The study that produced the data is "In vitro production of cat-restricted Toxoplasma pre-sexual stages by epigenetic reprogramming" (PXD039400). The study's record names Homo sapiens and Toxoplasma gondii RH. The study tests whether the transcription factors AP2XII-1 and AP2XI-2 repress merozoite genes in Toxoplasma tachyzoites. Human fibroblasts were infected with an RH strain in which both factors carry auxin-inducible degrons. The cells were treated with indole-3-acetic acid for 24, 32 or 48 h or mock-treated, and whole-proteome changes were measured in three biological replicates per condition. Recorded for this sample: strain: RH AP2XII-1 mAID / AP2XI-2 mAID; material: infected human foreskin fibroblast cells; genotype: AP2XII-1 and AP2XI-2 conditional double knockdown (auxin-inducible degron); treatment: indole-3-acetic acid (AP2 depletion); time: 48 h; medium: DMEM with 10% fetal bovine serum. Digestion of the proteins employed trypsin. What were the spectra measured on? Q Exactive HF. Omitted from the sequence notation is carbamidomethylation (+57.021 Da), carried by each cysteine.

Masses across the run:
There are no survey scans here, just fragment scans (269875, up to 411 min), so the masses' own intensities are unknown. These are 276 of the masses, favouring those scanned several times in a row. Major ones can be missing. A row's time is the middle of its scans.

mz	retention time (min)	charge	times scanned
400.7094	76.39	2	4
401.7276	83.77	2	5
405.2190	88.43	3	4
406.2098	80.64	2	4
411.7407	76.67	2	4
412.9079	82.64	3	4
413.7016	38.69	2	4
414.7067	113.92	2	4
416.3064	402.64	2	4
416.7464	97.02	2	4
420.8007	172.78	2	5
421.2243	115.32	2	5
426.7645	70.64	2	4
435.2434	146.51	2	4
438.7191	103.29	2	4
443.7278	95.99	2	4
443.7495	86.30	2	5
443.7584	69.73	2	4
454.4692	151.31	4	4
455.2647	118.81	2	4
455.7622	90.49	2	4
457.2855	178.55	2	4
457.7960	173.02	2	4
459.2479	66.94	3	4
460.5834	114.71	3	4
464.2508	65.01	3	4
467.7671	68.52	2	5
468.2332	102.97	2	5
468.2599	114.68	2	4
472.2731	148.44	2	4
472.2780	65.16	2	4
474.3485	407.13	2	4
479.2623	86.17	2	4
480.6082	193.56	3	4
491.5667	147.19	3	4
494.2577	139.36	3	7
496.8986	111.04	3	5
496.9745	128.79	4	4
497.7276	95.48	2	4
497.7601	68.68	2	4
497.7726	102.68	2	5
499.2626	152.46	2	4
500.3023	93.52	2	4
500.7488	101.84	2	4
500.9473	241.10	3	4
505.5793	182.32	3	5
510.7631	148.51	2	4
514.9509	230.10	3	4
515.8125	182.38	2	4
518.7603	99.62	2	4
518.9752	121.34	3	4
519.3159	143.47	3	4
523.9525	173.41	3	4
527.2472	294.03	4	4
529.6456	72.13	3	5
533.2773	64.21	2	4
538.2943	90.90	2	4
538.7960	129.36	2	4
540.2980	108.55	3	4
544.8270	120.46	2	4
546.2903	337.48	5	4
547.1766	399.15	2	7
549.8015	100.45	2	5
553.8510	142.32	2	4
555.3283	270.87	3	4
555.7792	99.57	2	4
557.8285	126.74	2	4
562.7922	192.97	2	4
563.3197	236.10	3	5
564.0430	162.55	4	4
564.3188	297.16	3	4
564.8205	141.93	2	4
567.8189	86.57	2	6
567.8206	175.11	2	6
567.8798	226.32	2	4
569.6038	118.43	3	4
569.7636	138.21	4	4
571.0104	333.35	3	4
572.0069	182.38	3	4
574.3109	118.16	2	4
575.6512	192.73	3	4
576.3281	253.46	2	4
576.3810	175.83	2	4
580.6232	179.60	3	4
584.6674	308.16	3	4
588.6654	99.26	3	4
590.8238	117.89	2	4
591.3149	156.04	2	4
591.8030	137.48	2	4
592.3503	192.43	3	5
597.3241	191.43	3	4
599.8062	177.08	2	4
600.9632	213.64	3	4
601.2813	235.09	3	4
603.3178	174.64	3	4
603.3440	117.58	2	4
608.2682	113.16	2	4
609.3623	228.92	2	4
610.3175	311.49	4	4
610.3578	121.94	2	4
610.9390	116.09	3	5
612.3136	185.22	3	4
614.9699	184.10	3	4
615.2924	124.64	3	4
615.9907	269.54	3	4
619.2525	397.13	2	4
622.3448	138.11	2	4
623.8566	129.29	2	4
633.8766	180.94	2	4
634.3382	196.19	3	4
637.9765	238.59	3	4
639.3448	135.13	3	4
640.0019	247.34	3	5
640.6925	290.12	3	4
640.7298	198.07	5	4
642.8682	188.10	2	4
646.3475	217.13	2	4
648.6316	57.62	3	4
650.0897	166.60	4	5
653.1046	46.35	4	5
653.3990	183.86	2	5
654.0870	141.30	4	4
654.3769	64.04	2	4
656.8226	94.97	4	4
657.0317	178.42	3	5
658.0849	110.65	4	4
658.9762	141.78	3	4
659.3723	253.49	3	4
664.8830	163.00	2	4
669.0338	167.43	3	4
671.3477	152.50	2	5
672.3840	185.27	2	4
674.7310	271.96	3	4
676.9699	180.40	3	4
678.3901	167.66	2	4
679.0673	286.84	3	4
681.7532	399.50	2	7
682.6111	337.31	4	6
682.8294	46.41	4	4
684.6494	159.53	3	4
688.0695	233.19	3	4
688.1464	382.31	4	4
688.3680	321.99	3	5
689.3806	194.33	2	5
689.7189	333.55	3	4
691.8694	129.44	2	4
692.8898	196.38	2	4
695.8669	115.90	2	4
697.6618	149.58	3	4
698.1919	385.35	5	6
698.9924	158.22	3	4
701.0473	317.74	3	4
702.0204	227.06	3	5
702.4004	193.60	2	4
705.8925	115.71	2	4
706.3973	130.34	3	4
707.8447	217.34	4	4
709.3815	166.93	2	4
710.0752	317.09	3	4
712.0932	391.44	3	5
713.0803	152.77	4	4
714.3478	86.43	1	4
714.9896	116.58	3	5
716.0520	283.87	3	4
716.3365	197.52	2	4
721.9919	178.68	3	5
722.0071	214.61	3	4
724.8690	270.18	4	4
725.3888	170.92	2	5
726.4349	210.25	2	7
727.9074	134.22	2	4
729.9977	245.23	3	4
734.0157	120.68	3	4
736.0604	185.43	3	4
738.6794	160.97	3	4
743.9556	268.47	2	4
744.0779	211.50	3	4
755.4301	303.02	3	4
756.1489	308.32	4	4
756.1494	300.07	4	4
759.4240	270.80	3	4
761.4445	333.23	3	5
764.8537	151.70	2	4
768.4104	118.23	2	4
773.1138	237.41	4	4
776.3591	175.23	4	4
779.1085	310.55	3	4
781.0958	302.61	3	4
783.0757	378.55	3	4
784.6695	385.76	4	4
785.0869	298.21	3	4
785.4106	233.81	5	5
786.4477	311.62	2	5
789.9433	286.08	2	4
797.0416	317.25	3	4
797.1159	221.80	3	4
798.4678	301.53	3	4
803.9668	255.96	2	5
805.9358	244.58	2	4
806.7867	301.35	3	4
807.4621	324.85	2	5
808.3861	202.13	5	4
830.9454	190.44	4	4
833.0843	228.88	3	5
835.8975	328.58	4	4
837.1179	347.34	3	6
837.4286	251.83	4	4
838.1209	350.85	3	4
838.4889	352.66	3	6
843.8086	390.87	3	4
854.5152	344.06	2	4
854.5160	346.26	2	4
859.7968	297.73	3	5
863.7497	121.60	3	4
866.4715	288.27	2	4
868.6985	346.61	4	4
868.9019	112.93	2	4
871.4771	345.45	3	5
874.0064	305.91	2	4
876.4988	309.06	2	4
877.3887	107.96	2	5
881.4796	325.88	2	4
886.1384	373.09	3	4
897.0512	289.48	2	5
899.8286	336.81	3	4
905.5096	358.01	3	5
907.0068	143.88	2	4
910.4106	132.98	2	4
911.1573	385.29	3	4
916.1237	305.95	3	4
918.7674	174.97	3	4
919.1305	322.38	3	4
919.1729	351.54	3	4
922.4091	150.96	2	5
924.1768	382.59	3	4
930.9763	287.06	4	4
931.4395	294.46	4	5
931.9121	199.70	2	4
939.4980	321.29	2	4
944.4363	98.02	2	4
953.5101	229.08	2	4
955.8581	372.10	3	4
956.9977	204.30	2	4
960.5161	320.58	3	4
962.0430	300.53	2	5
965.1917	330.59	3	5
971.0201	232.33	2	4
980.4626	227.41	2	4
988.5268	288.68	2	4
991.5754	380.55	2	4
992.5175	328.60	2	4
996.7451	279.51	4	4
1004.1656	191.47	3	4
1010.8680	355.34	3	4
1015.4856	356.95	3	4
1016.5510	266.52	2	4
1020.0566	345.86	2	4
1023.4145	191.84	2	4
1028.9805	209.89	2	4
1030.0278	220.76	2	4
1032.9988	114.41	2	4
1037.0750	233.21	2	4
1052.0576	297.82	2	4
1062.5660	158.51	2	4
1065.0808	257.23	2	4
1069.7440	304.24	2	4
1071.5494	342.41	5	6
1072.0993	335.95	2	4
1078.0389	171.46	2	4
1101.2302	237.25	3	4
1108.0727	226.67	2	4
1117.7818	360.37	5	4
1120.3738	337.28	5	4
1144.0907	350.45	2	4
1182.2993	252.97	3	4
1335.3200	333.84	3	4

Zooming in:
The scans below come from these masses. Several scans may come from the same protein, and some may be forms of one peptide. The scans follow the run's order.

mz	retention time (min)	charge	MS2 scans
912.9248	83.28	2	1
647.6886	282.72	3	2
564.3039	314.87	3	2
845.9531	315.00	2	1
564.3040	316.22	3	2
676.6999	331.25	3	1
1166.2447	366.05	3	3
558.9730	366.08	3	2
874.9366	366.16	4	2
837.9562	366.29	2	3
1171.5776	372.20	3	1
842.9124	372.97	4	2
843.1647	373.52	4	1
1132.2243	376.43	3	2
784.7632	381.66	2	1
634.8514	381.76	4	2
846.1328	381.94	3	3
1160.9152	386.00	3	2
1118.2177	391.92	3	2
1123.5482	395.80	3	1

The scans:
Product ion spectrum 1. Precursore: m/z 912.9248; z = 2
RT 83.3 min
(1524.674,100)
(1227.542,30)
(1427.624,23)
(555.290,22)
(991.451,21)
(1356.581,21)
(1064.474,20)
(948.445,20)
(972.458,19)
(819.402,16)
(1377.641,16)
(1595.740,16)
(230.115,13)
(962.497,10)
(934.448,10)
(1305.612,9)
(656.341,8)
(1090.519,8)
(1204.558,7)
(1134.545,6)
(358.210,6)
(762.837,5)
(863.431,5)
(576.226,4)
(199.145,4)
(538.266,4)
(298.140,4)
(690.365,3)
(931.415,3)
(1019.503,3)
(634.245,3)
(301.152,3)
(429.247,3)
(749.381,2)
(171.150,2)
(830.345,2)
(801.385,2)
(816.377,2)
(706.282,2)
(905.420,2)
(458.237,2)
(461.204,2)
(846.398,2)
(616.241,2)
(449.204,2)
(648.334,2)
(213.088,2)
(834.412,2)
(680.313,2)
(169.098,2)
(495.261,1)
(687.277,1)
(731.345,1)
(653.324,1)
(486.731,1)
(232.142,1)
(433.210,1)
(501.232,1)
Ions assigned: y2 (230.12); y3 (301.15); b6 (648.33); b7 (749.38); b8 (863.43); b9 (962.50); b10 (1019.50); b11 (1134.55); b14 (1377.64); b15 (1524.67); b15++ (762.84); b16 (1595.74); y2-NH3 (213.09); b8-NH3 (846.40); b14-H2O++ (680.31); int YGLD (449.20)
Proposed peptide: KYGLDATNVGDEGGFAPN
Match confidence: 0.99
Protein: Enolase 2 (ENO2, Q9BPL7, Toxoplasma gondii) (or a close relative)

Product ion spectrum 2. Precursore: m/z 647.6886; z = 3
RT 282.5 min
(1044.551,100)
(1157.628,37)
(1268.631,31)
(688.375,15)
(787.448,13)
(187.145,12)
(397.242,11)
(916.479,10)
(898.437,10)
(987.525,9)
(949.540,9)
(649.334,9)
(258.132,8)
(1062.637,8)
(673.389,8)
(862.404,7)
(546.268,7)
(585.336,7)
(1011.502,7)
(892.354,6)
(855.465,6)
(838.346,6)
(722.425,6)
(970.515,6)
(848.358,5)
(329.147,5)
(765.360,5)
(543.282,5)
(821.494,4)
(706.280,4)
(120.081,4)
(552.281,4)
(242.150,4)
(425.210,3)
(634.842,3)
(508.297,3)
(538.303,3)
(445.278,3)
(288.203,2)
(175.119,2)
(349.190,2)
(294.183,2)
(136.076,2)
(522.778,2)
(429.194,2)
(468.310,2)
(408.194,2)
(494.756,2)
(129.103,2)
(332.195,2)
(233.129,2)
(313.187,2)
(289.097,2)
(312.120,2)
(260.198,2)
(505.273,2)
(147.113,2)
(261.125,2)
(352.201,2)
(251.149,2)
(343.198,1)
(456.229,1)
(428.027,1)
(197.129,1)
Ions assigned: y1 (147.11); y2 (260.20); y5 (688.38); y6 (787.45); y7 (916.48); y8 (987.53); y9 (1044.55); y9++ (522.78); y10 (1157.63); b3 (343.20); b5 (543.28); y1-H2O (129.10); y4-NH3 (508.30); y8-NH3 (970.52); y11-NH3++ (634.84); b2-H2O (197.13); a2 (187.15); int IQ (242.15); int HL (251.15); int AIQ (313.19); int QEA (329.15); imm(Y) (136.08)
Proposed peptide: TIQEAIQIGAEVYQHLK
Match confidence: 0.99
Protein: Enolase 2 (ENO2, Q9BPL7, Toxoplasma gondii)

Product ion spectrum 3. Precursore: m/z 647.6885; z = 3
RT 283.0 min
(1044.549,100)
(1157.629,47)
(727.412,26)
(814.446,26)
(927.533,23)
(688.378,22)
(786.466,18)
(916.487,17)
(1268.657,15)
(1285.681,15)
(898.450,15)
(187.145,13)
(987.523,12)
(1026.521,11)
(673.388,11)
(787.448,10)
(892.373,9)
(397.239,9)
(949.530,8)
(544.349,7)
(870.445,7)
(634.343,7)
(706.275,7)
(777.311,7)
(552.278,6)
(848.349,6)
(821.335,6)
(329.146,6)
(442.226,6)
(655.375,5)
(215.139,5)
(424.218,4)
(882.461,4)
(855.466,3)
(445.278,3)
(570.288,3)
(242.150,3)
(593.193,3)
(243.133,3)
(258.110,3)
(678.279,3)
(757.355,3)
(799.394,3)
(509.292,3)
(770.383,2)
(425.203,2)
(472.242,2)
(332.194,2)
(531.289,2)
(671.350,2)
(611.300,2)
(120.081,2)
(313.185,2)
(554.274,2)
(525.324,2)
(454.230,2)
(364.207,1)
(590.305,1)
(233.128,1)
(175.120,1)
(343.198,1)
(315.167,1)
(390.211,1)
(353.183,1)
The same precursor as scan 2. Recurring here: scan 2's b3, y5, y6, y7, y8, y9 and y10.
Ions assigned: y5 (688.38); y6 (787.45); y7 (916.49); y8 (987.52); y9 (1044.55); y10 (1157.63); y11 (1285.68); b2 (215.14); b3 (343.20); b4 (472.24); y5-NH3 (671.35); y11-NH3 (1268.66); y11-H2O++ (634.34); b4-H2O (454.23); a2 (187.15); int IQ (242.15); int QE (258.11); int AIQ (313.19); int QEA (329.15)
Proposed peptide: TIQEAIQIGAEVYQHLK
Match confidence: 0.99
Protein: Enolase 2 (ENO2, Q9BPL7, Toxoplasma gondii)

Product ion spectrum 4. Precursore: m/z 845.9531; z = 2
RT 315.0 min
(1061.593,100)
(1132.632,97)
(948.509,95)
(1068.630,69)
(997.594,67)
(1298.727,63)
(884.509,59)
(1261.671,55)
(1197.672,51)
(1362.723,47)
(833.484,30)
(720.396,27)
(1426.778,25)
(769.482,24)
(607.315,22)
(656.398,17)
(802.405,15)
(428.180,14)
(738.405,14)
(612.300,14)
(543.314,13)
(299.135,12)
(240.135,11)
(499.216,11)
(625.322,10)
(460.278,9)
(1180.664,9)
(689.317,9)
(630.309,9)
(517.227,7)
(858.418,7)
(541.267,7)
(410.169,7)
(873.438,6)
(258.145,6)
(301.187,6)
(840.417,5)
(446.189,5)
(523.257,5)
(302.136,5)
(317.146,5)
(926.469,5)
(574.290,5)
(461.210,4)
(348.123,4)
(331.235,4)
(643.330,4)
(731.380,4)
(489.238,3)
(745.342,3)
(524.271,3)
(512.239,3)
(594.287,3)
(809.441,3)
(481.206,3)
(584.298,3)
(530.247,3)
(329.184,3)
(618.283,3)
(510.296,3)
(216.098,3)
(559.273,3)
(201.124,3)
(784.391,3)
Ions assigned: y3 (331.24); y4 (460.28); y5 (607.32); y6 (720.40); y7 (833.48); y8 (948.51); y9 (1061.59); y10 (1132.63); y11 (1261.67); y12 (1362.72); b2 (201.12); b3 (258.15); b4 (329.18); b6 (559.27); b7 (630.31); b9 (858.42); y5-CH4SO (543.31); y6-CH4SO (656.40); y7-CH4SO (769.48); y8-CH4SO (884.51); y9-CH4SO (997.59); y10-CH4SO (1068.63); y11-CH4SO (1197.67); y12-CH4SO (1298.73); y14-CH4SO (1426.78); b3-H2O (240.14); b6-H2O (541.27); b7-H2O (612.30); b9-H2O (840.42); a4 (301.19); int SGA (216.10); int ATE (302.14); int SGAT (317.15); int M[+15.9949]EA (348.12); int LM[+15.9949]EA (461.21); int DLLM[+15.9949] (489.24)
Proposed peptide: ISGATEALDLLM[+15.9949]EAIK
Match confidence: 0.99
Protein: Enolase 2 (ENO2, Q9BPL7, Toxoplasma gondii)

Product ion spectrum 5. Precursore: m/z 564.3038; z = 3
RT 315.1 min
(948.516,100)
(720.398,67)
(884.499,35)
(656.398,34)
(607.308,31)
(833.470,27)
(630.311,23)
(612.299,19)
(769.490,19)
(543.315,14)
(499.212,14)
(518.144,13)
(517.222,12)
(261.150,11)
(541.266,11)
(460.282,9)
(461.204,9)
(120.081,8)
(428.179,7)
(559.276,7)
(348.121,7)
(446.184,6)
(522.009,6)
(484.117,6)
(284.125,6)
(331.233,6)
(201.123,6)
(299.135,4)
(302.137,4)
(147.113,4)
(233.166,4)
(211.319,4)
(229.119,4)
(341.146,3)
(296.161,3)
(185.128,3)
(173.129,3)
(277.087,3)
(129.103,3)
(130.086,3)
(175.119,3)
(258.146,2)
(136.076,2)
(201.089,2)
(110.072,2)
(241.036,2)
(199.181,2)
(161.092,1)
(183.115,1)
The same neutral mass as scan 4, in a different charge state and at about the same time. The peaks in common include scan 4's b6, b7, y3, y4, y5, y6, y7 and y8.
Ions assigned: y1 (147.11); y3 (331.23); y4 (460.28); y5 (607.31); y6 (720.40); y7 (833.47); y8 (948.52); b2 (201.12); b3 (258.15); b6 (559.28); b7 (630.31); y1-H2O (129.10); y1-NH3 (130.09); y5-CH4SO (543.32); y6-CH4SO (656.40); b2-H2O (183.12); b6-H2O (541.27); b7-H2O (612.30); a2 (173.13); int AL (185.13); int EA (201.09); int LD (229.12); int M[+15.9949]E (277.09); int ATE-H2O (284.13); int ATE (302.14); int M[+15.9949]EA (348.12); int LM[+15.9949]EA (461.20)
Proposed peptide: ISGATEALDLLM[+15.9949]EAIK
Match confidence: 0.99
Protein: Enolase 2 (ENO2, Q9BPL7, Toxoplasma gondii)

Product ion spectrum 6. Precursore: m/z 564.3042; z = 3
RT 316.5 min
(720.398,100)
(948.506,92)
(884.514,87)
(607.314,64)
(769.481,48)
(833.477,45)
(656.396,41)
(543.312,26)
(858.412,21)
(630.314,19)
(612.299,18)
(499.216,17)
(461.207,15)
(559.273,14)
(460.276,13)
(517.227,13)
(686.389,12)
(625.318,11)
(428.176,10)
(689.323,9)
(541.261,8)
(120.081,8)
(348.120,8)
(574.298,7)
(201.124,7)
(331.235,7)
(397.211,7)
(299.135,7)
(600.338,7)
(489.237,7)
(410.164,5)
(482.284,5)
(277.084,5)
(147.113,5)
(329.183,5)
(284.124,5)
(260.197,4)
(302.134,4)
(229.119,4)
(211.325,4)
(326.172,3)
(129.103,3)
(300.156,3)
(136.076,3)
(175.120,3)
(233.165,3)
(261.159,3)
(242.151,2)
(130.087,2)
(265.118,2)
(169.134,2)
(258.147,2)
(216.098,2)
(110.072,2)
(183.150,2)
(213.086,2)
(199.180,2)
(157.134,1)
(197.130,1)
Same neutral mass as scan 4, at another charge. The peaks in common include scan 4's b7, b9, y3, y4, y5, y6, y7 and y8.
Ions assigned: y1 (147.11); y2 (260.20); y3 (331.24); y4 (460.28); y5 (607.31); y6 (720.40); y7 (833.48); y8 (948.51); b2 (201.12); b3 (258.15); b4 (329.18); b6 (559.27); b7 (630.31); b9 (858.41); y1-H2O (129.10); y1-NH3 (130.09); y5-CH4SO (543.31); y6-CH4SO (656.40); y7-CH4SO (769.48); y8-CH4SO (884.51); b6-H2O (541.26); b7-H2O (612.30); int SGA (216.10); int LD (229.12); int M[+15.9949]E (277.08); int ATE-H2O (284.12); int ALD (300.16); int ATE (302.13); int M[+15.9949]EA (348.12); int LM[+15.9949]EA (461.21); int DLLM[+15.9949] (489.24)
Proposed peptide: ISGATEALDLLM[+15.9949]EAIK
Match confidence: 0.99
Protein: Enolase 2 (ENO2, Q9BPL7, Toxoplasma gondii)

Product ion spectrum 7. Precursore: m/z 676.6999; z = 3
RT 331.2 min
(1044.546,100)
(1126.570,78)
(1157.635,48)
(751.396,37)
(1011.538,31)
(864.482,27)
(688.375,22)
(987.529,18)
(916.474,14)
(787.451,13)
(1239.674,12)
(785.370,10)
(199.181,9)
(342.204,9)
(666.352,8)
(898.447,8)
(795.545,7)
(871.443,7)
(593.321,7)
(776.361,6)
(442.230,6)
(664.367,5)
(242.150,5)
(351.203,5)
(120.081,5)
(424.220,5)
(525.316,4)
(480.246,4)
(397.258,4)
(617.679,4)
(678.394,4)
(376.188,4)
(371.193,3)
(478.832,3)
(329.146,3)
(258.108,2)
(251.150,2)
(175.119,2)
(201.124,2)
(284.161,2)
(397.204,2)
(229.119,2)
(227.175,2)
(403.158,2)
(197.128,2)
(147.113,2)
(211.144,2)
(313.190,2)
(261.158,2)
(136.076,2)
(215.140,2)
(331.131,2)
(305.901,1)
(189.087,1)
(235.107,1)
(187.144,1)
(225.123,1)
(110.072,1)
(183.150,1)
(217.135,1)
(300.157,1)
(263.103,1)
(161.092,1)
Compared with scan 2, this peptide measures about 87.03 Da heavier. Shared peaks include scan 2's y1, y5, y6, y7, y8, y9 and y10.
Ions assigned: y1 (147.11); y3 (397.26); y4 (525.32); y5 (688.38); y6 (787.45); y7 (916.47); y8 (987.53); y9 (1044.55); y10 (1157.64); b2 (189.09); b8 (871.44); b3-H2O (284.16); a2 (161.09); int TI-CO (187.14); int TI-H2O (197.13); int EV-CO (201.12); int TI (215.14); int EV (229.12); int IQ (242.15); int HL (251.15); int QE (258.11); int AEV (300.16); int AIQ (313.19); int QEA (329.15); int IQE (371.19); int IQEA (442.23); imm(H) (110.07); imm(Y) (136.08)
Proposed peptide: STIQEAIQIGAEVYQHLK
Match confidence: 0.99
Protein: Enolase 2 (ENO2, Q9BPL7, Toxoplasma gondii)

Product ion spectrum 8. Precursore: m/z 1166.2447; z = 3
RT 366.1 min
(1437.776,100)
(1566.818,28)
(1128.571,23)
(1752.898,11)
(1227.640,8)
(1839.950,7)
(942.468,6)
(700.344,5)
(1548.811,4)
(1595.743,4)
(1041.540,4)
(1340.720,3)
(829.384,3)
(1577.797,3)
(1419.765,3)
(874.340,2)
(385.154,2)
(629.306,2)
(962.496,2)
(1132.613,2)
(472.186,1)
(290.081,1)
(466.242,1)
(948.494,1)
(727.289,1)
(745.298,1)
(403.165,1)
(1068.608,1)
Ions assigned: y8 (948.49); y10 (1132.61); y15 (1577.80); b9 (962.50); b16 (1595.74); y8-NH3++ (466.24); y18-H2O++ (942.47)
Proposed peptide: KYGLDATNVGDEGGFAPNISGATEALDLLM[+15.9949]EAIK
Match confidence: 0.60
Other contenders: anything else (0.40)
Protein: Enolase 2 (ENO2, Q9BPL7, Toxoplasma gondii), if the peptide is right

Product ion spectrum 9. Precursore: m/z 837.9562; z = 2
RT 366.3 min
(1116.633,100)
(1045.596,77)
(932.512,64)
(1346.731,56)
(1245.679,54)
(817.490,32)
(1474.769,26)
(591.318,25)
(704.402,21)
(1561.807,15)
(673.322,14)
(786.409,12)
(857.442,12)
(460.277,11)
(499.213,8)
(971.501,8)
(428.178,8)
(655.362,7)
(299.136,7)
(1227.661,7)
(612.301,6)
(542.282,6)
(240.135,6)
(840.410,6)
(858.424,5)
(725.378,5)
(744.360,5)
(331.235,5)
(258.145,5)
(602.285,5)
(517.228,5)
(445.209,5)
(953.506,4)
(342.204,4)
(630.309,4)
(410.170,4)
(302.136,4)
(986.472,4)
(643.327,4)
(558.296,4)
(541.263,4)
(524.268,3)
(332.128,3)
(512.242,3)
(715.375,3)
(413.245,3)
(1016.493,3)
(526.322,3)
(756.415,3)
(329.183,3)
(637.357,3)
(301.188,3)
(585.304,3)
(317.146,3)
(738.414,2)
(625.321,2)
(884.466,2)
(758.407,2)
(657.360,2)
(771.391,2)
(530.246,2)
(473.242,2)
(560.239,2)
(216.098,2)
Compared with scan 5, the neutral mass is about 15.99 Da lighter. The peaks in common include scan 5's b3, b7, y3 and y4. Shifted by that mass: scan 5's y5 to 591.32, y6 to 704.40, y7 to 817.49, y8 to 932.51.
Ions assigned: y3 (331.24); y4 (460.28); y5 (591.32); y6 (704.40); y7 (817.49); y8 (932.51); y9 (1045.60); y10 (1116.63); y11 (1245.68); y12 (1346.73); y14 (1474.77); y15 (1561.81); b3 (258.15); b4 (329.18); b7 (630.31); b9 (858.42); b10 (971.50); y11-H2O (1227.66); b3-H2O (240.14); b6-H2O (541.26); b7-H2O (612.30); b8-H2O (725.38); b9-H2O (840.41); b10-H2O (953.51); a4 (301.19); int SGA (216.10); int ATE (302.14); int SGAT (317.15); int MEA (332.13); int LDL (342.20); int LMEA (445.21); int DLLM (473.24)
Proposed peptide: ISGATEALDLLMEAIK
Match confidence: 0.99
Protein: Enolase 2 (ENO2, Q9BPL7, Toxoplasma gondii)

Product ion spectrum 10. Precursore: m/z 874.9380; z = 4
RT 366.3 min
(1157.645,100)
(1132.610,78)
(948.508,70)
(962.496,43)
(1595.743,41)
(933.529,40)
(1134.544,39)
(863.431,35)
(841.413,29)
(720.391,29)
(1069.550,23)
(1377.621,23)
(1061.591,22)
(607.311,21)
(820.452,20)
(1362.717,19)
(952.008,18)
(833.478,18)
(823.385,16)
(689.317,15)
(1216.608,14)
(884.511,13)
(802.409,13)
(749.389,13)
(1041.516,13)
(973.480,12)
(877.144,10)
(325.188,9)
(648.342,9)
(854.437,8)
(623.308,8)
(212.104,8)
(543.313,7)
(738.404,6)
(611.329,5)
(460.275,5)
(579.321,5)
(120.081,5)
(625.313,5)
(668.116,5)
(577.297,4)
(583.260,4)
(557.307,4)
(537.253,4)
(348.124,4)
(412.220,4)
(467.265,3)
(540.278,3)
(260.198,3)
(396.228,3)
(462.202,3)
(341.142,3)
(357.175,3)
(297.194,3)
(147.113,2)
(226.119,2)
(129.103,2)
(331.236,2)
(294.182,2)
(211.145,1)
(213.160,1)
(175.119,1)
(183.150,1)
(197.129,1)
Against scan 4, the neutral mass is about 1805.83 Da heavier. Recurring here: that scan's y4, y5, y6, y7, y8, y9, y10 and y12.
Ions assigned: y1 (147.11); y2 (260.20); y3 (331.24); y4 (460.28); y5 (607.31); y6 (720.39); y7 (833.48); y8 (948.51); y9 (1061.59); y10 (1132.61); y12 (1362.72); b5 (577.30); b6 (648.34); b7 (749.39); b8 (863.43); b9 (962.50); b11 (1134.54); b14 (1377.62); b14++ (689.32); b16 (1595.74); y1-H2O (129.10); y5-CH4SO (543.31); y8-CH4SO (884.51); int PN (212.10); int PNI (325.19); int M[+15.9949]EA (348.12); int GLDA (357.18); int APNI (396.23); int PNIS (412.22); int PNISGA (540.28); imm(F) (120.08)
Proposed peptide: KYGLDATNVGDEGGFAPNISGATEALDLLM[+15.9949]EAIK
Match confidence: 0.99
Protein: Enolase 2 (ENO2, Q9BPL7, Toxoplasma gondii)

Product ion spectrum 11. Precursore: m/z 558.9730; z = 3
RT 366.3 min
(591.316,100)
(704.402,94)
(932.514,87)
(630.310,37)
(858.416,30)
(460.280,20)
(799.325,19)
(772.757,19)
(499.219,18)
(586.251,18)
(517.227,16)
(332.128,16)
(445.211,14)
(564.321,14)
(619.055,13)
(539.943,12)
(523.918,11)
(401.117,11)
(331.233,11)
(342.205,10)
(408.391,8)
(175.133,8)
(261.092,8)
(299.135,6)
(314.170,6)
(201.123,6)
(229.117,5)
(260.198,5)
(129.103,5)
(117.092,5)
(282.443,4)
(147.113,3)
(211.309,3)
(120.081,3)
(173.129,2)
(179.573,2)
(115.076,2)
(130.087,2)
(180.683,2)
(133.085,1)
The same neutral mass as scan 9, at another charge and at about the same time. Shared peaks include scan 9's b7, b9, y3, y4, y5, y6 and y8.
Ions assigned: y1 (147.11); y2 (260.20); y3 (331.23); y4 (460.28); y5 (591.32); y6 (704.40); y8 (932.51); b2 (201.12); b7 (630.31); b9 (858.42); y1-H2O (129.10); y1-NH3 (130.09); a2 (173.13); int LD (229.12); int ME (261.09); int EAL (314.17); int MEA (332.13); int LDL (342.21); int LMEA (445.21)
Proposed peptide: ISGATEALDLLMEAIK
Match confidence: 0.99
Protein: Enolase 2 (ENO2, Q9BPL7, Toxoplasma gondii)

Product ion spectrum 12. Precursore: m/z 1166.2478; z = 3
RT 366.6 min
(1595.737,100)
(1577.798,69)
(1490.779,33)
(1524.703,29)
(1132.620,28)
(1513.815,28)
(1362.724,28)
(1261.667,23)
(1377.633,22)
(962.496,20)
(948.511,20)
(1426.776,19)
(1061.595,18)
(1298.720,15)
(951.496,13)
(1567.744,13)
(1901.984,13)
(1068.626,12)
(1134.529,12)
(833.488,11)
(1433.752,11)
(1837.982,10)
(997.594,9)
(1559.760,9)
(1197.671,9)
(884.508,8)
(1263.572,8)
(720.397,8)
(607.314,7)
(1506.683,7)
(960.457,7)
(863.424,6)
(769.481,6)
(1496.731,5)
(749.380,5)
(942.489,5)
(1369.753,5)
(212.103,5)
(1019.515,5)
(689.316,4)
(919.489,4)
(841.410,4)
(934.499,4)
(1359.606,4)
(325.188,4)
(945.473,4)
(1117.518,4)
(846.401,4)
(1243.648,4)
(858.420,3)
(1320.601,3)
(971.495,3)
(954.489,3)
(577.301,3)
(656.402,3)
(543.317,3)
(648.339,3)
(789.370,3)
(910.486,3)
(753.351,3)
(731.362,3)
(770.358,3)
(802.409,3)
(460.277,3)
Same neutral mass as scan 10, in a different charge state and at about the same time. Recurring here: scan 10's y4, y5, y6, y7, y8, y9, y10 and y12.
Ions assigned: y4 (460.28); y5 (607.31); y6 (720.40); y7 (833.49); y8 (948.51); y9 (1061.60); y10 (1132.62); y11 (1261.67); y12 (1362.72); y13 (1433.75); y14 (1490.78); y15 (1577.80); y18 (1901.98); y18++ (951.50); b5 (577.30); b6 (648.34); b7 (749.38); b8 (863.42); b9 (962.50); b10 (1019.52); b11 (1134.53); b12 (1263.57); b13 (1320.60); b14 (1377.63); b14++ (689.32); b15 (1524.70); b16 (1595.74); b19++ (960.46); y5-CH4SO (543.32); y6-CH4SO (656.40); y7-CH4SO (769.48); y8-CH4SO (884.51); y9-CH4SO (997.59); y10-CH4SO (1068.63); y11-CH4SO (1197.67); y11-H2O (1243.65); y12-CH4SO (1298.72); y13-CH4SO (1369.75); y14-CH4SO (1426.78); y15-CH4SO (1513.82); y18-CH4SO (1837.98); y18-H2O++ (942.49); b7-H2O (731.36); b8-NH3 (846.40); b9-NH3 (945.47); b11-NH3 (1117.52); b14-H2O (1359.61); b15-H2O (1506.68); b16-H2O++ (789.37); a9 (934.50); a16 (1567.74); int PN (212.10); int PNI (325.19)
Proposed peptide: KYGLDATNVGDEGGFAPNISGATEALDLLM[+15.9949]EAIK
Match confidence: 0.99
Protein: Enolase 2 (ENO2, Q9BPL7, Toxoplasma gondii)

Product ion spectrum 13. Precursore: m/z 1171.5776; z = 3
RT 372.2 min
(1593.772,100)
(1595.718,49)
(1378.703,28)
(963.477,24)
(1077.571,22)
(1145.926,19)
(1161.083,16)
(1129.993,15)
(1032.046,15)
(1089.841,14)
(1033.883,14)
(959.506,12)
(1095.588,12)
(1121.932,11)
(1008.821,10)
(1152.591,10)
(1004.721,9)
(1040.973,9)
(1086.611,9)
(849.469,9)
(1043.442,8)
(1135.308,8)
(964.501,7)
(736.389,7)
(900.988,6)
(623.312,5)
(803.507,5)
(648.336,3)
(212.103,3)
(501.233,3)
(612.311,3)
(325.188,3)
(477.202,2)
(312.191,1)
Ions assigned: y5 (623.31); y6 (736.39); y7 (849.47); y8 (964.50); y9 (1077.57); y12 (1378.70); y18++ (959.51); b6 (648.34); b16 (1595.72); int PNI (325.19); int LM[+31.9898]EA (477.20)
Proposed peptide: KYGLDATNVGDEGGFAPNISGATEALDLLM[+31.9898]EAIK
Match confidence: 0.35
Other contenders: anything else (0.65)
Protein: Enolase 2 (ENO2, Q9BPL7, Toxoplasma gondii), if the peptide is right

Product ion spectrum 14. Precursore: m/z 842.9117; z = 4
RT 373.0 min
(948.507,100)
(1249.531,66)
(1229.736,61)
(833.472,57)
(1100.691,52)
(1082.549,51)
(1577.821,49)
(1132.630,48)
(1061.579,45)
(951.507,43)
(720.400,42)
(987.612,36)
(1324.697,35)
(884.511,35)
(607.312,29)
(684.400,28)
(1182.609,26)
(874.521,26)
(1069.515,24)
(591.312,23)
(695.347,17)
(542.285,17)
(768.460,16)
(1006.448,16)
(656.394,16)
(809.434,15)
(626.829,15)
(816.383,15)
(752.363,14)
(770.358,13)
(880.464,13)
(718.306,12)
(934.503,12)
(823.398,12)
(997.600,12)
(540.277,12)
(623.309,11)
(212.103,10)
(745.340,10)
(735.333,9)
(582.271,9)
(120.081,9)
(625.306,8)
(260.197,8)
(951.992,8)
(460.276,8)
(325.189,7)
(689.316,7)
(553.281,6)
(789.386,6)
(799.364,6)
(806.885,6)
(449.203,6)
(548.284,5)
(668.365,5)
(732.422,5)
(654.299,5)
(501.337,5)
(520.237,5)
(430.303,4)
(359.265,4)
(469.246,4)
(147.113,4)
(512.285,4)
Relative to scan 12, the neutral mass is about 128.10 Da lighter. Recurring here: that scan's y5, y6, y7, y8, y9, y10, y15 and y18++. Moved by the same mass: scan 12's b5 to 449.20 (b4 here), b6 to 520.24 (b5 here), b8 to 735.33 (b7 here), b11 to 1006.45 (b10 here), b14 to 1249.53 (b13 here).
Ions assigned: y1 (147.11); y2 (260.20); y4 (460.28); y5 (607.31); y6 (720.40); y7 (833.47); y8 (948.51); y9 (1061.58); y10 (1132.63); y15 (1577.82); y18++ (951.51); b4 (449.20); b5 (520.24); b7 (735.33); b10 (1006.45); b13 (1249.53); y6-CH4SO (656.39); y8-CH4SO (884.51); y9-CH4SO (997.60); b7-NH3 (718.31); b8-H2O (816.38); int PN (212.10); int PNI (325.19); int PNISGA (540.28); imm(F) (120.08)
Proposed peptide: YGLDATNVGDEGGFAPNISGATEALDLLM[+15.9949]EAIK
Match confidence: 0.99
Protein: Enolase 2 (ENO2, Q9BPL7, Toxoplasma gondii)

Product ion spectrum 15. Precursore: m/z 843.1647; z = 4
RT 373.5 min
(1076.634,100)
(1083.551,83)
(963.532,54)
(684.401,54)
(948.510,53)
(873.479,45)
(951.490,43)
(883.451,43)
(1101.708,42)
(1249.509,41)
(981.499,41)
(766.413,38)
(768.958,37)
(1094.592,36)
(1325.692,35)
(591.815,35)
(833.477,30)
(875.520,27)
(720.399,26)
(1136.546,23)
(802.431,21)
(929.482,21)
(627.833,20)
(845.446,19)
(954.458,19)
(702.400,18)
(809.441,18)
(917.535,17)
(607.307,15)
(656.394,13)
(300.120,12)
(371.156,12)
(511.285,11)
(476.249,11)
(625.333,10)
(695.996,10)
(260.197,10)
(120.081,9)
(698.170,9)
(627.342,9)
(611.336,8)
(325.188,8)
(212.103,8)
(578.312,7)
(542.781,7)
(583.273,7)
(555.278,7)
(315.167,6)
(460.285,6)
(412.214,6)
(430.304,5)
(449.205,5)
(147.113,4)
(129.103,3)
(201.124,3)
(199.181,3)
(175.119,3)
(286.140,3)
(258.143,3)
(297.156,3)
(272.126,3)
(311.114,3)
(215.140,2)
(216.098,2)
Ions assigned: y1 (147.11); y2 (260.20); y4 (460.29); y5 (607.31); y6 (720.40); y7 (833.48); y8 (948.51); y18++ (951.49); b4 (449.21); b13 (1249.51); y1-H2O (129.10); y6-CH4SO (656.39); imm(F) (120.08)
Proposed peptide: YGLDATNVGDEGGFAPNISGATEALDLLM[+15.9949]EAIK via the M+1 peak
Match confidence: 0.85
Other contenders: anything else (0.15)
Protein: Enolase 2 (ENO2, Q9BPL7, Toxoplasma gondii)

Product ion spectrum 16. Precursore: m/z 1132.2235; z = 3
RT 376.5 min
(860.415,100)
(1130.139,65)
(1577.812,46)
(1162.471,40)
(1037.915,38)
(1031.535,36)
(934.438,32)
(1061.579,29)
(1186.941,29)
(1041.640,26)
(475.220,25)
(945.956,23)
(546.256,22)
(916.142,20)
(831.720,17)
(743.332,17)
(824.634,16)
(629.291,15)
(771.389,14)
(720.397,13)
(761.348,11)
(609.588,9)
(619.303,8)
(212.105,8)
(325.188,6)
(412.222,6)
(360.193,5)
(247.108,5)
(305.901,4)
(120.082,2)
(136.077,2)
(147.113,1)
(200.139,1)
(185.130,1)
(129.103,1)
Ions assigned: y1 (147.11); y6 (720.40); y15 (1577.81); b2 (247.11); b3 (360.19); b4 (475.22); b5 (546.26); b7 (761.35); b8 (860.42); y1-H2O (129.10); b6-H2O (629.29); b7-H2O (743.33); int AL (185.13); int PN (212.11); int PNI (325.19); int PNIS (412.22); imm(F) (120.08); imm(Y) (136.08)
Proposed peptide: [+26.0157]-YGLDATNVGDEGGFAPNISGATEALDLLM[+15.9949]EAIK
Match confidence: 0.40
Other contenders: anything else (0.60)
Protein: Enolase 2 (ENO2, Q9BPL7, Toxoplasma gondii), if the peptide is right

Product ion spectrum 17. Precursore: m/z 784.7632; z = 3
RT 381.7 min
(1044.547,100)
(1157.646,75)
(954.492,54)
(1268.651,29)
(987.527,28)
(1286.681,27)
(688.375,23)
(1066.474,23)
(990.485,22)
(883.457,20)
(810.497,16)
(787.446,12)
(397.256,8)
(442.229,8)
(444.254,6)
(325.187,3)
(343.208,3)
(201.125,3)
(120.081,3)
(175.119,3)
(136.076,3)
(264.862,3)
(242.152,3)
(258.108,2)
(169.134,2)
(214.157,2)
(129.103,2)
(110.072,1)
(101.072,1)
Relative to scan 7, this peptide measures about 324.19 Da heavier. The peaks in common include scan 7's y3, y5, y6, y8 and y9.
Ions assigned: y3 (397.26); y5 (688.38); y6 (787.45); y8 (987.53); y9 (1044.55); b4 (325.19); b9 (883.46); b10 (954.49); y1-H2O (129.10); a2 (169.13); int IQ-CO (214.16); int IQ (242.15); int QE (258.11); int IQEA (442.23); imm(Q) (101.07); imm(H) (110.07); imm(Y) (136.08)
Proposed peptide: PVGASTIQEAIQIGAEVYQHLK
Match confidence: 0.90
Protein: Enolase 2 (ENO2, Q9BPL7, Toxoplasma gondii)

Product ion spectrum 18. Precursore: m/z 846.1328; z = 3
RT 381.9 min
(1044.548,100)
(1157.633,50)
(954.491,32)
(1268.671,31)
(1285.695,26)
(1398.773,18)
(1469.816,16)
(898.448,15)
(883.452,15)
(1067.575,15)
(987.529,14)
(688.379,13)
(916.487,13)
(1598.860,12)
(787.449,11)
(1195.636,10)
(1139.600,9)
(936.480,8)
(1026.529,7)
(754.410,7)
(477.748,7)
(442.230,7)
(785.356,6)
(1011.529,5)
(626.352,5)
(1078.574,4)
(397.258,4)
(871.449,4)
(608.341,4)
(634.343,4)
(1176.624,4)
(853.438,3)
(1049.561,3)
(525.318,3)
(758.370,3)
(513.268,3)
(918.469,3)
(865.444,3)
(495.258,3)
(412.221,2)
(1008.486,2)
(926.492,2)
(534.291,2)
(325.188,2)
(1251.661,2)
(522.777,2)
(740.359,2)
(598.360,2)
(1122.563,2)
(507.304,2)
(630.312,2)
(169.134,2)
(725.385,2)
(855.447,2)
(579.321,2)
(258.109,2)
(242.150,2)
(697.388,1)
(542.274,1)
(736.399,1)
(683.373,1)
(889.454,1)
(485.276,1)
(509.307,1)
Against scan 17, the neutral mass is about 184.11 Da heavier. The peaks in common include that scan's y3, y5, y6, y8 and y9. Moved by the same mass: that scan's b4 to 509.31 (b6 here), b9 to 1067.58 (b11 here).
Ions assigned: y3 (397.26); y4 (525.32); y5 (688.38); y6 (787.45); y7 (916.49); y8 (987.53); y9 (1044.55); y9++ (522.78); y10 (1157.63); y10++ (579.32); y11 (1285.70); y12 (1398.77); y13 (1469.82); y14 (1598.86); y20++ (1078.57); y22++ (1176.62); b6 (509.31); b8 (697.39); b11 (1067.58); b23++ (1195.64); y4-H2O (507.30); y9-H2O (1026.53); y11-NH3 (1268.67); y11-H2O++ (634.34); y15-NH3++ (855.45); b11-H2O (1049.56); int IQ (242.15); int QE (258.11); int APVG (325.19); int PVGAS (412.22); int IQEA (442.23); int PVGAST (513.27); int YQHL (542.27)
Proposed peptide: IAPVGASTIQEAIQIGAEVYQHLK
Match confidence: 0.99
Protein: Enolase 2 (ENO2, Q9BPL7, Toxoplasma gondii)

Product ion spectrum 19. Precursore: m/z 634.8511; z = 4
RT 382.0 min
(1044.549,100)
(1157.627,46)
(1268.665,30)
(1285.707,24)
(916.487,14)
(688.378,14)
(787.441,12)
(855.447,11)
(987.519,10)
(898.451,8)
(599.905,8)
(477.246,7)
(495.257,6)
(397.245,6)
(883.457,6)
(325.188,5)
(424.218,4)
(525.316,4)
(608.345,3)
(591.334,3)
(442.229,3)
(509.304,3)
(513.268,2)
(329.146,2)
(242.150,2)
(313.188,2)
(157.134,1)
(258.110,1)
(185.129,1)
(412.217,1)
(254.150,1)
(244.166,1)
Same neutral mass as scan 18, at another charge and at about the same time. The peaks in common include scan 18's y4, y5, y6, y7, y8, y9, y10 and y11.
Ions assigned: y4 (525.32); y5 (688.38); y6 (787.44); y7 (916.49); y8 (987.52); y9 (1044.55); y10 (1157.63); y11 (1285.71); b2 (185.13); b6 (509.30); y11-NH3 (1268.67); y15-NH3++ (855.45); a2 (157.13); int IQ (242.15); int PVG (254.15); int QE (258.11); int AIQ (313.19); int APVG (325.19); int QEA (329.15); int PVGAS (412.22); int IQEA (442.23); int PVGAST (513.27)
Proposed peptide: IAPVGASTIQEAIQIGAEVYQHLK
Match confidence: 0.90
Protein: Enolase 2 (ENO2, Q9BPL7, Toxoplasma gondii)

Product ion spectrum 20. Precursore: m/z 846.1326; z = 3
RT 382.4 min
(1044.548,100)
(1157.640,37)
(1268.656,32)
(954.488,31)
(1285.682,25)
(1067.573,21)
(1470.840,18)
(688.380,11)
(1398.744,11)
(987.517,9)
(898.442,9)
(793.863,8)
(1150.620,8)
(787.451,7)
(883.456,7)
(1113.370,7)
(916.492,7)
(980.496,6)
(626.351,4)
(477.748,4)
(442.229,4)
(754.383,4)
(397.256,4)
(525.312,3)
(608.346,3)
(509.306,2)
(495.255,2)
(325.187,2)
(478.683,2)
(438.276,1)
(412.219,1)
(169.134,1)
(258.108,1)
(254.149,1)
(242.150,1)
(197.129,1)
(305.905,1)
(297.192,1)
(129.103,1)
The same precursor as scan 18. The peaks in common include that scan's y4, y5, y6, y7, y8, y9, y10 and y11.
Ions assigned: y3 (397.26); y4 (525.31); y5 (688.38); y6 (787.45); y7 (916.49); y8 (987.52); y9 (1044.55); y10 (1157.64); y11 (1285.68); b5 (438.28); b6 (509.31); b11 (1067.57); y1-H2O (129.10); y11-NH3 (1268.66); int PV-CO (169.13); int PV (197.13); int IQ (242.15); int PVG (254.15); int QE (258.11); int APVG (325.19); int PVGAS (412.22); int IQEA (442.23)
Proposed peptide: IAPVGASTIQEAIQIGAEVYQHLK
Match confidence: 0.99
Protein: Enolase 2 (ENO2, Q9BPL7, Toxoplasma gondii)

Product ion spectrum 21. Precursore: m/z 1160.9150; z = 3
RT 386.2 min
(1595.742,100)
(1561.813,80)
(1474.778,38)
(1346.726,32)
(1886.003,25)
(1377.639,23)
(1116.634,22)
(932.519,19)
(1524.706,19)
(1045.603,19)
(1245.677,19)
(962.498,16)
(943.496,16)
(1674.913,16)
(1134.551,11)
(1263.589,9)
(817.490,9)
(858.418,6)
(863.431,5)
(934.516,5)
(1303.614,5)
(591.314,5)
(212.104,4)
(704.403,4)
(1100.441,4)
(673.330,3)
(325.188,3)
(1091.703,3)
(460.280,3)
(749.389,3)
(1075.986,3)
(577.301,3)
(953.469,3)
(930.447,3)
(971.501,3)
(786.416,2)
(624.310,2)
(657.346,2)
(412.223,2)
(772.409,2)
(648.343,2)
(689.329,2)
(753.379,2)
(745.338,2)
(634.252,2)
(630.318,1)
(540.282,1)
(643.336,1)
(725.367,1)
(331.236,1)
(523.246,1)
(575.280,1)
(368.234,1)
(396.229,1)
Relative to scan 12, the neutral mass is about 16.00 Da lighter. Recurring here: that scan's b9, b11, b12, b14, b14++, b15, b16 and y4. Shifted by that mass: that scan's y5 to 591.31, y6 to 704.40, y7 to 817.49, y8 to 932.52, y9 to 1045.60.
Ions assigned: y3 (331.24); y4 (460.28); y5 (591.31); y6 (704.40); y7 (817.49); y8 (932.52); y9 (1045.60); y10 (1116.63); y11 (1245.68); y12 (1346.73); y14 (1474.78); y15 (1561.81); y16 (1674.91); y18 (1886.00); y18++ (943.50); b5 (577.30); b6 (648.34); b7 (749.39); b8 (863.43); b9 (962.50); b11 (1134.55); b12 (1263.59); b14 (1377.64); b14++ (689.33); b15 (1524.71); b16 (1595.74); y15-H2O++ (772.41); b6-H2O (630.32); int PN (212.10); int PNI (325.19); int APNI (396.23); int PNIS (412.22); int PNISGA (540.28)
Proposed peptide: KYGLDATNVGDEGGFAPNISGATEALDLLMEAIK
Match confidence: 0.99
Protein: Enolase 2 (ENO2, Q9BPL7, Toxoplasma gondii)

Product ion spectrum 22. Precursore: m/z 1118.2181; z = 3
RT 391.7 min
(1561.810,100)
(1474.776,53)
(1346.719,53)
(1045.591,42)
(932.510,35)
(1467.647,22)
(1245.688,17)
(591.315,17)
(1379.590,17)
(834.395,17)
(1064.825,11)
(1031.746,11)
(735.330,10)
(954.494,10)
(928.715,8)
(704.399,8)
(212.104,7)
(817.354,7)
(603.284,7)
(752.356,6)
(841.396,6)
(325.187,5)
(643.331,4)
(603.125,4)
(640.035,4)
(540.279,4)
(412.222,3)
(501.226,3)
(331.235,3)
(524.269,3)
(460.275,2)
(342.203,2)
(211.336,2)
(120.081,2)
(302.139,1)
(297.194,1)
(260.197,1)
Compared with scan 14, this peptide measures about 15.99 Da lighter. Recurring here: scan 14's b7, y2 and y4. Shifted by that mass: scan 14's y5 to 591.32, y6 to 704.40, y8 to 932.51, y9 to 1045.59, y15 to 1561.81.
Ions assigned: y2 (260.20); y3 (331.24); y4 (460.28); y5 (591.32); y6 (704.40); y8 (932.51); y9 (1045.59); y11 (1245.69); y12 (1346.72); y14 (1474.78); y15 (1561.81); b7 (735.33); b8 (834.40); b15 (1467.65); int PN (212.10); int PNI (325.19); int LDL (342.20); int PNISGA (540.28); imm(F) (120.08)
Proposed peptide: YGLDATNVGDEGGFAPNISGATEALDLLMEAIK
Match confidence: 0.90
Protein: Enolase 2 (ENO2, Q9BPL7, Toxoplasma gondii)

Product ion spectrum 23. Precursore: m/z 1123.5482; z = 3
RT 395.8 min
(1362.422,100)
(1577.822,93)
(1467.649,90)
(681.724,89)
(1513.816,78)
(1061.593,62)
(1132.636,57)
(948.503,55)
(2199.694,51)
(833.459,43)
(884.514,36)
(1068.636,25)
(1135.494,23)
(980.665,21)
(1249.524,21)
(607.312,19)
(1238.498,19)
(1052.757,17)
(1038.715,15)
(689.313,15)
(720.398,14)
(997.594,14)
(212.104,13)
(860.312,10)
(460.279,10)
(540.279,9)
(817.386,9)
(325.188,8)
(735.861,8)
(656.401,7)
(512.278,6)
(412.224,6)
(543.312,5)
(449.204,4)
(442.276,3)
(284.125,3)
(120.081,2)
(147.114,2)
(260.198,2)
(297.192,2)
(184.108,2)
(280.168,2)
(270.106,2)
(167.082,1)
The same neutral mass as scan 14, in a different charge state, but 23 min later. Shared peaks include that scan's y2, y4, y5, y6, y8, y9, y10 and y15.
Ions assigned: y1 (147.11); y2 (260.20); y4 (460.28); y5 (607.31); y6 (720.40); y8 (948.50); y9 (1061.59); y10 (1132.64); y15 (1577.82); b4 (449.20); b11 (1135.49); b13 (1249.52); b15 (1467.65); y5-CH4SO (543.31); y6-CH4SO (656.40); y8-CH4SO (884.51); y9-CH4SO (997.59); y10-CH4SO (1068.64); y15-CH4SO (1513.82); b8-NH3 (817.39); int PN-CO (184.11); int PN (212.10); int PNI (325.19); int PNIS (412.22); int PNISGA (540.28); imm(F) (120.08)
Proposed peptide: YGLDATNVGDEGGFAPNISGATEALDLLM[+15.9949]EAIK
Match confidence: 0.90
Protein: Enolase 2 (ENO2, Q9BPL7, Toxoplasma gondii)

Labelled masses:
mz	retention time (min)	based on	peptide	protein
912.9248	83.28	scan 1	KYGLDATNVGDEGGFAPN	ENO2 (or a close relative)
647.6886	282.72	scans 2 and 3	TIQEAIQIGAEVYQHLK	ENO2
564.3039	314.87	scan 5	ISGATEALDLLM[+15.9949]EAIK	ENO2
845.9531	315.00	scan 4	ISGATEALDLLM[+15.9949]EAIK	ENO2
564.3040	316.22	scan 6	ISGATEALDLLM[+15.9949]EAIK	ENO2
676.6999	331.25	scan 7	STIQEAIQIGAEVYQHLK	ENO2
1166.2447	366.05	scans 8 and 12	KYGLDATNVGDEGGFAPNISGATEALDLLM[+15.9949]EAIK	ENO2
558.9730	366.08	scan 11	ISGATEALDLLMEAIK	ENO2
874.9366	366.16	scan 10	KYGLDATNVGDEGGFAPNISGATEALDLLM[+15.9949]EAIK	ENO2
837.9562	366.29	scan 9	ISGATEALDLLMEAIK	ENO2
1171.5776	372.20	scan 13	KYGLDATNVGDEGGFAPNISGATEALDLLM[+31.9898]EAIK (only a guess)	ENO2, if the peptide is right
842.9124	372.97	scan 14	YGLDATNVGDEGGFAPNISGATEALDLLM[+15.9949]EAIK	ENO2
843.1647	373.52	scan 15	YGLDATNVGDEGGFAPNISGATEALDLLM[+15.9949]EAIK via the M+1 peak	ENO2
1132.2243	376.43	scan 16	[+26.0157]-YGLDATNVGDEGGFAPNISGATEALDLLM[+15.9949]EAIK (only a guess)	ENO2, if the peptide is right
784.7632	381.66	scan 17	PVGASTIQEAIQIGAEVYQHLK	ENO2
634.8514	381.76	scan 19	IAPVGASTIQEAIQIGAEVYQHLK	ENO2
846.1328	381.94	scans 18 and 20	IAPVGASTIQEAIQIGAEVYQHLK	ENO2
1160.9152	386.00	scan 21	KYGLDATNVGDEGGFAPNISGATEALDLLMEAIK	ENO2
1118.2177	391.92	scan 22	YGLDATNVGDEGGFAPNISGATEALDLLMEAIK	ENO2
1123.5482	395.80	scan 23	YGLDATNVGDEGGFAPNISGATEALDLLM[+15.9949]EAIK	ENO2

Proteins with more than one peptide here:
- Scans 1, 2, 3, 4, 5, 6, 7, 9, 10, 11, 12, 14, 15, 17, 18, 19, 20, 21, 22 and 23: 8 peptides of Enolase 2 (ENO2, Q9BPL7, Toxoplasma gondii). These scans cover residues 177-200 and 206-239 of its 444 residues. 1 of the peptides could also come from a close relative. Scans 8, 13 and 16 may belong here too.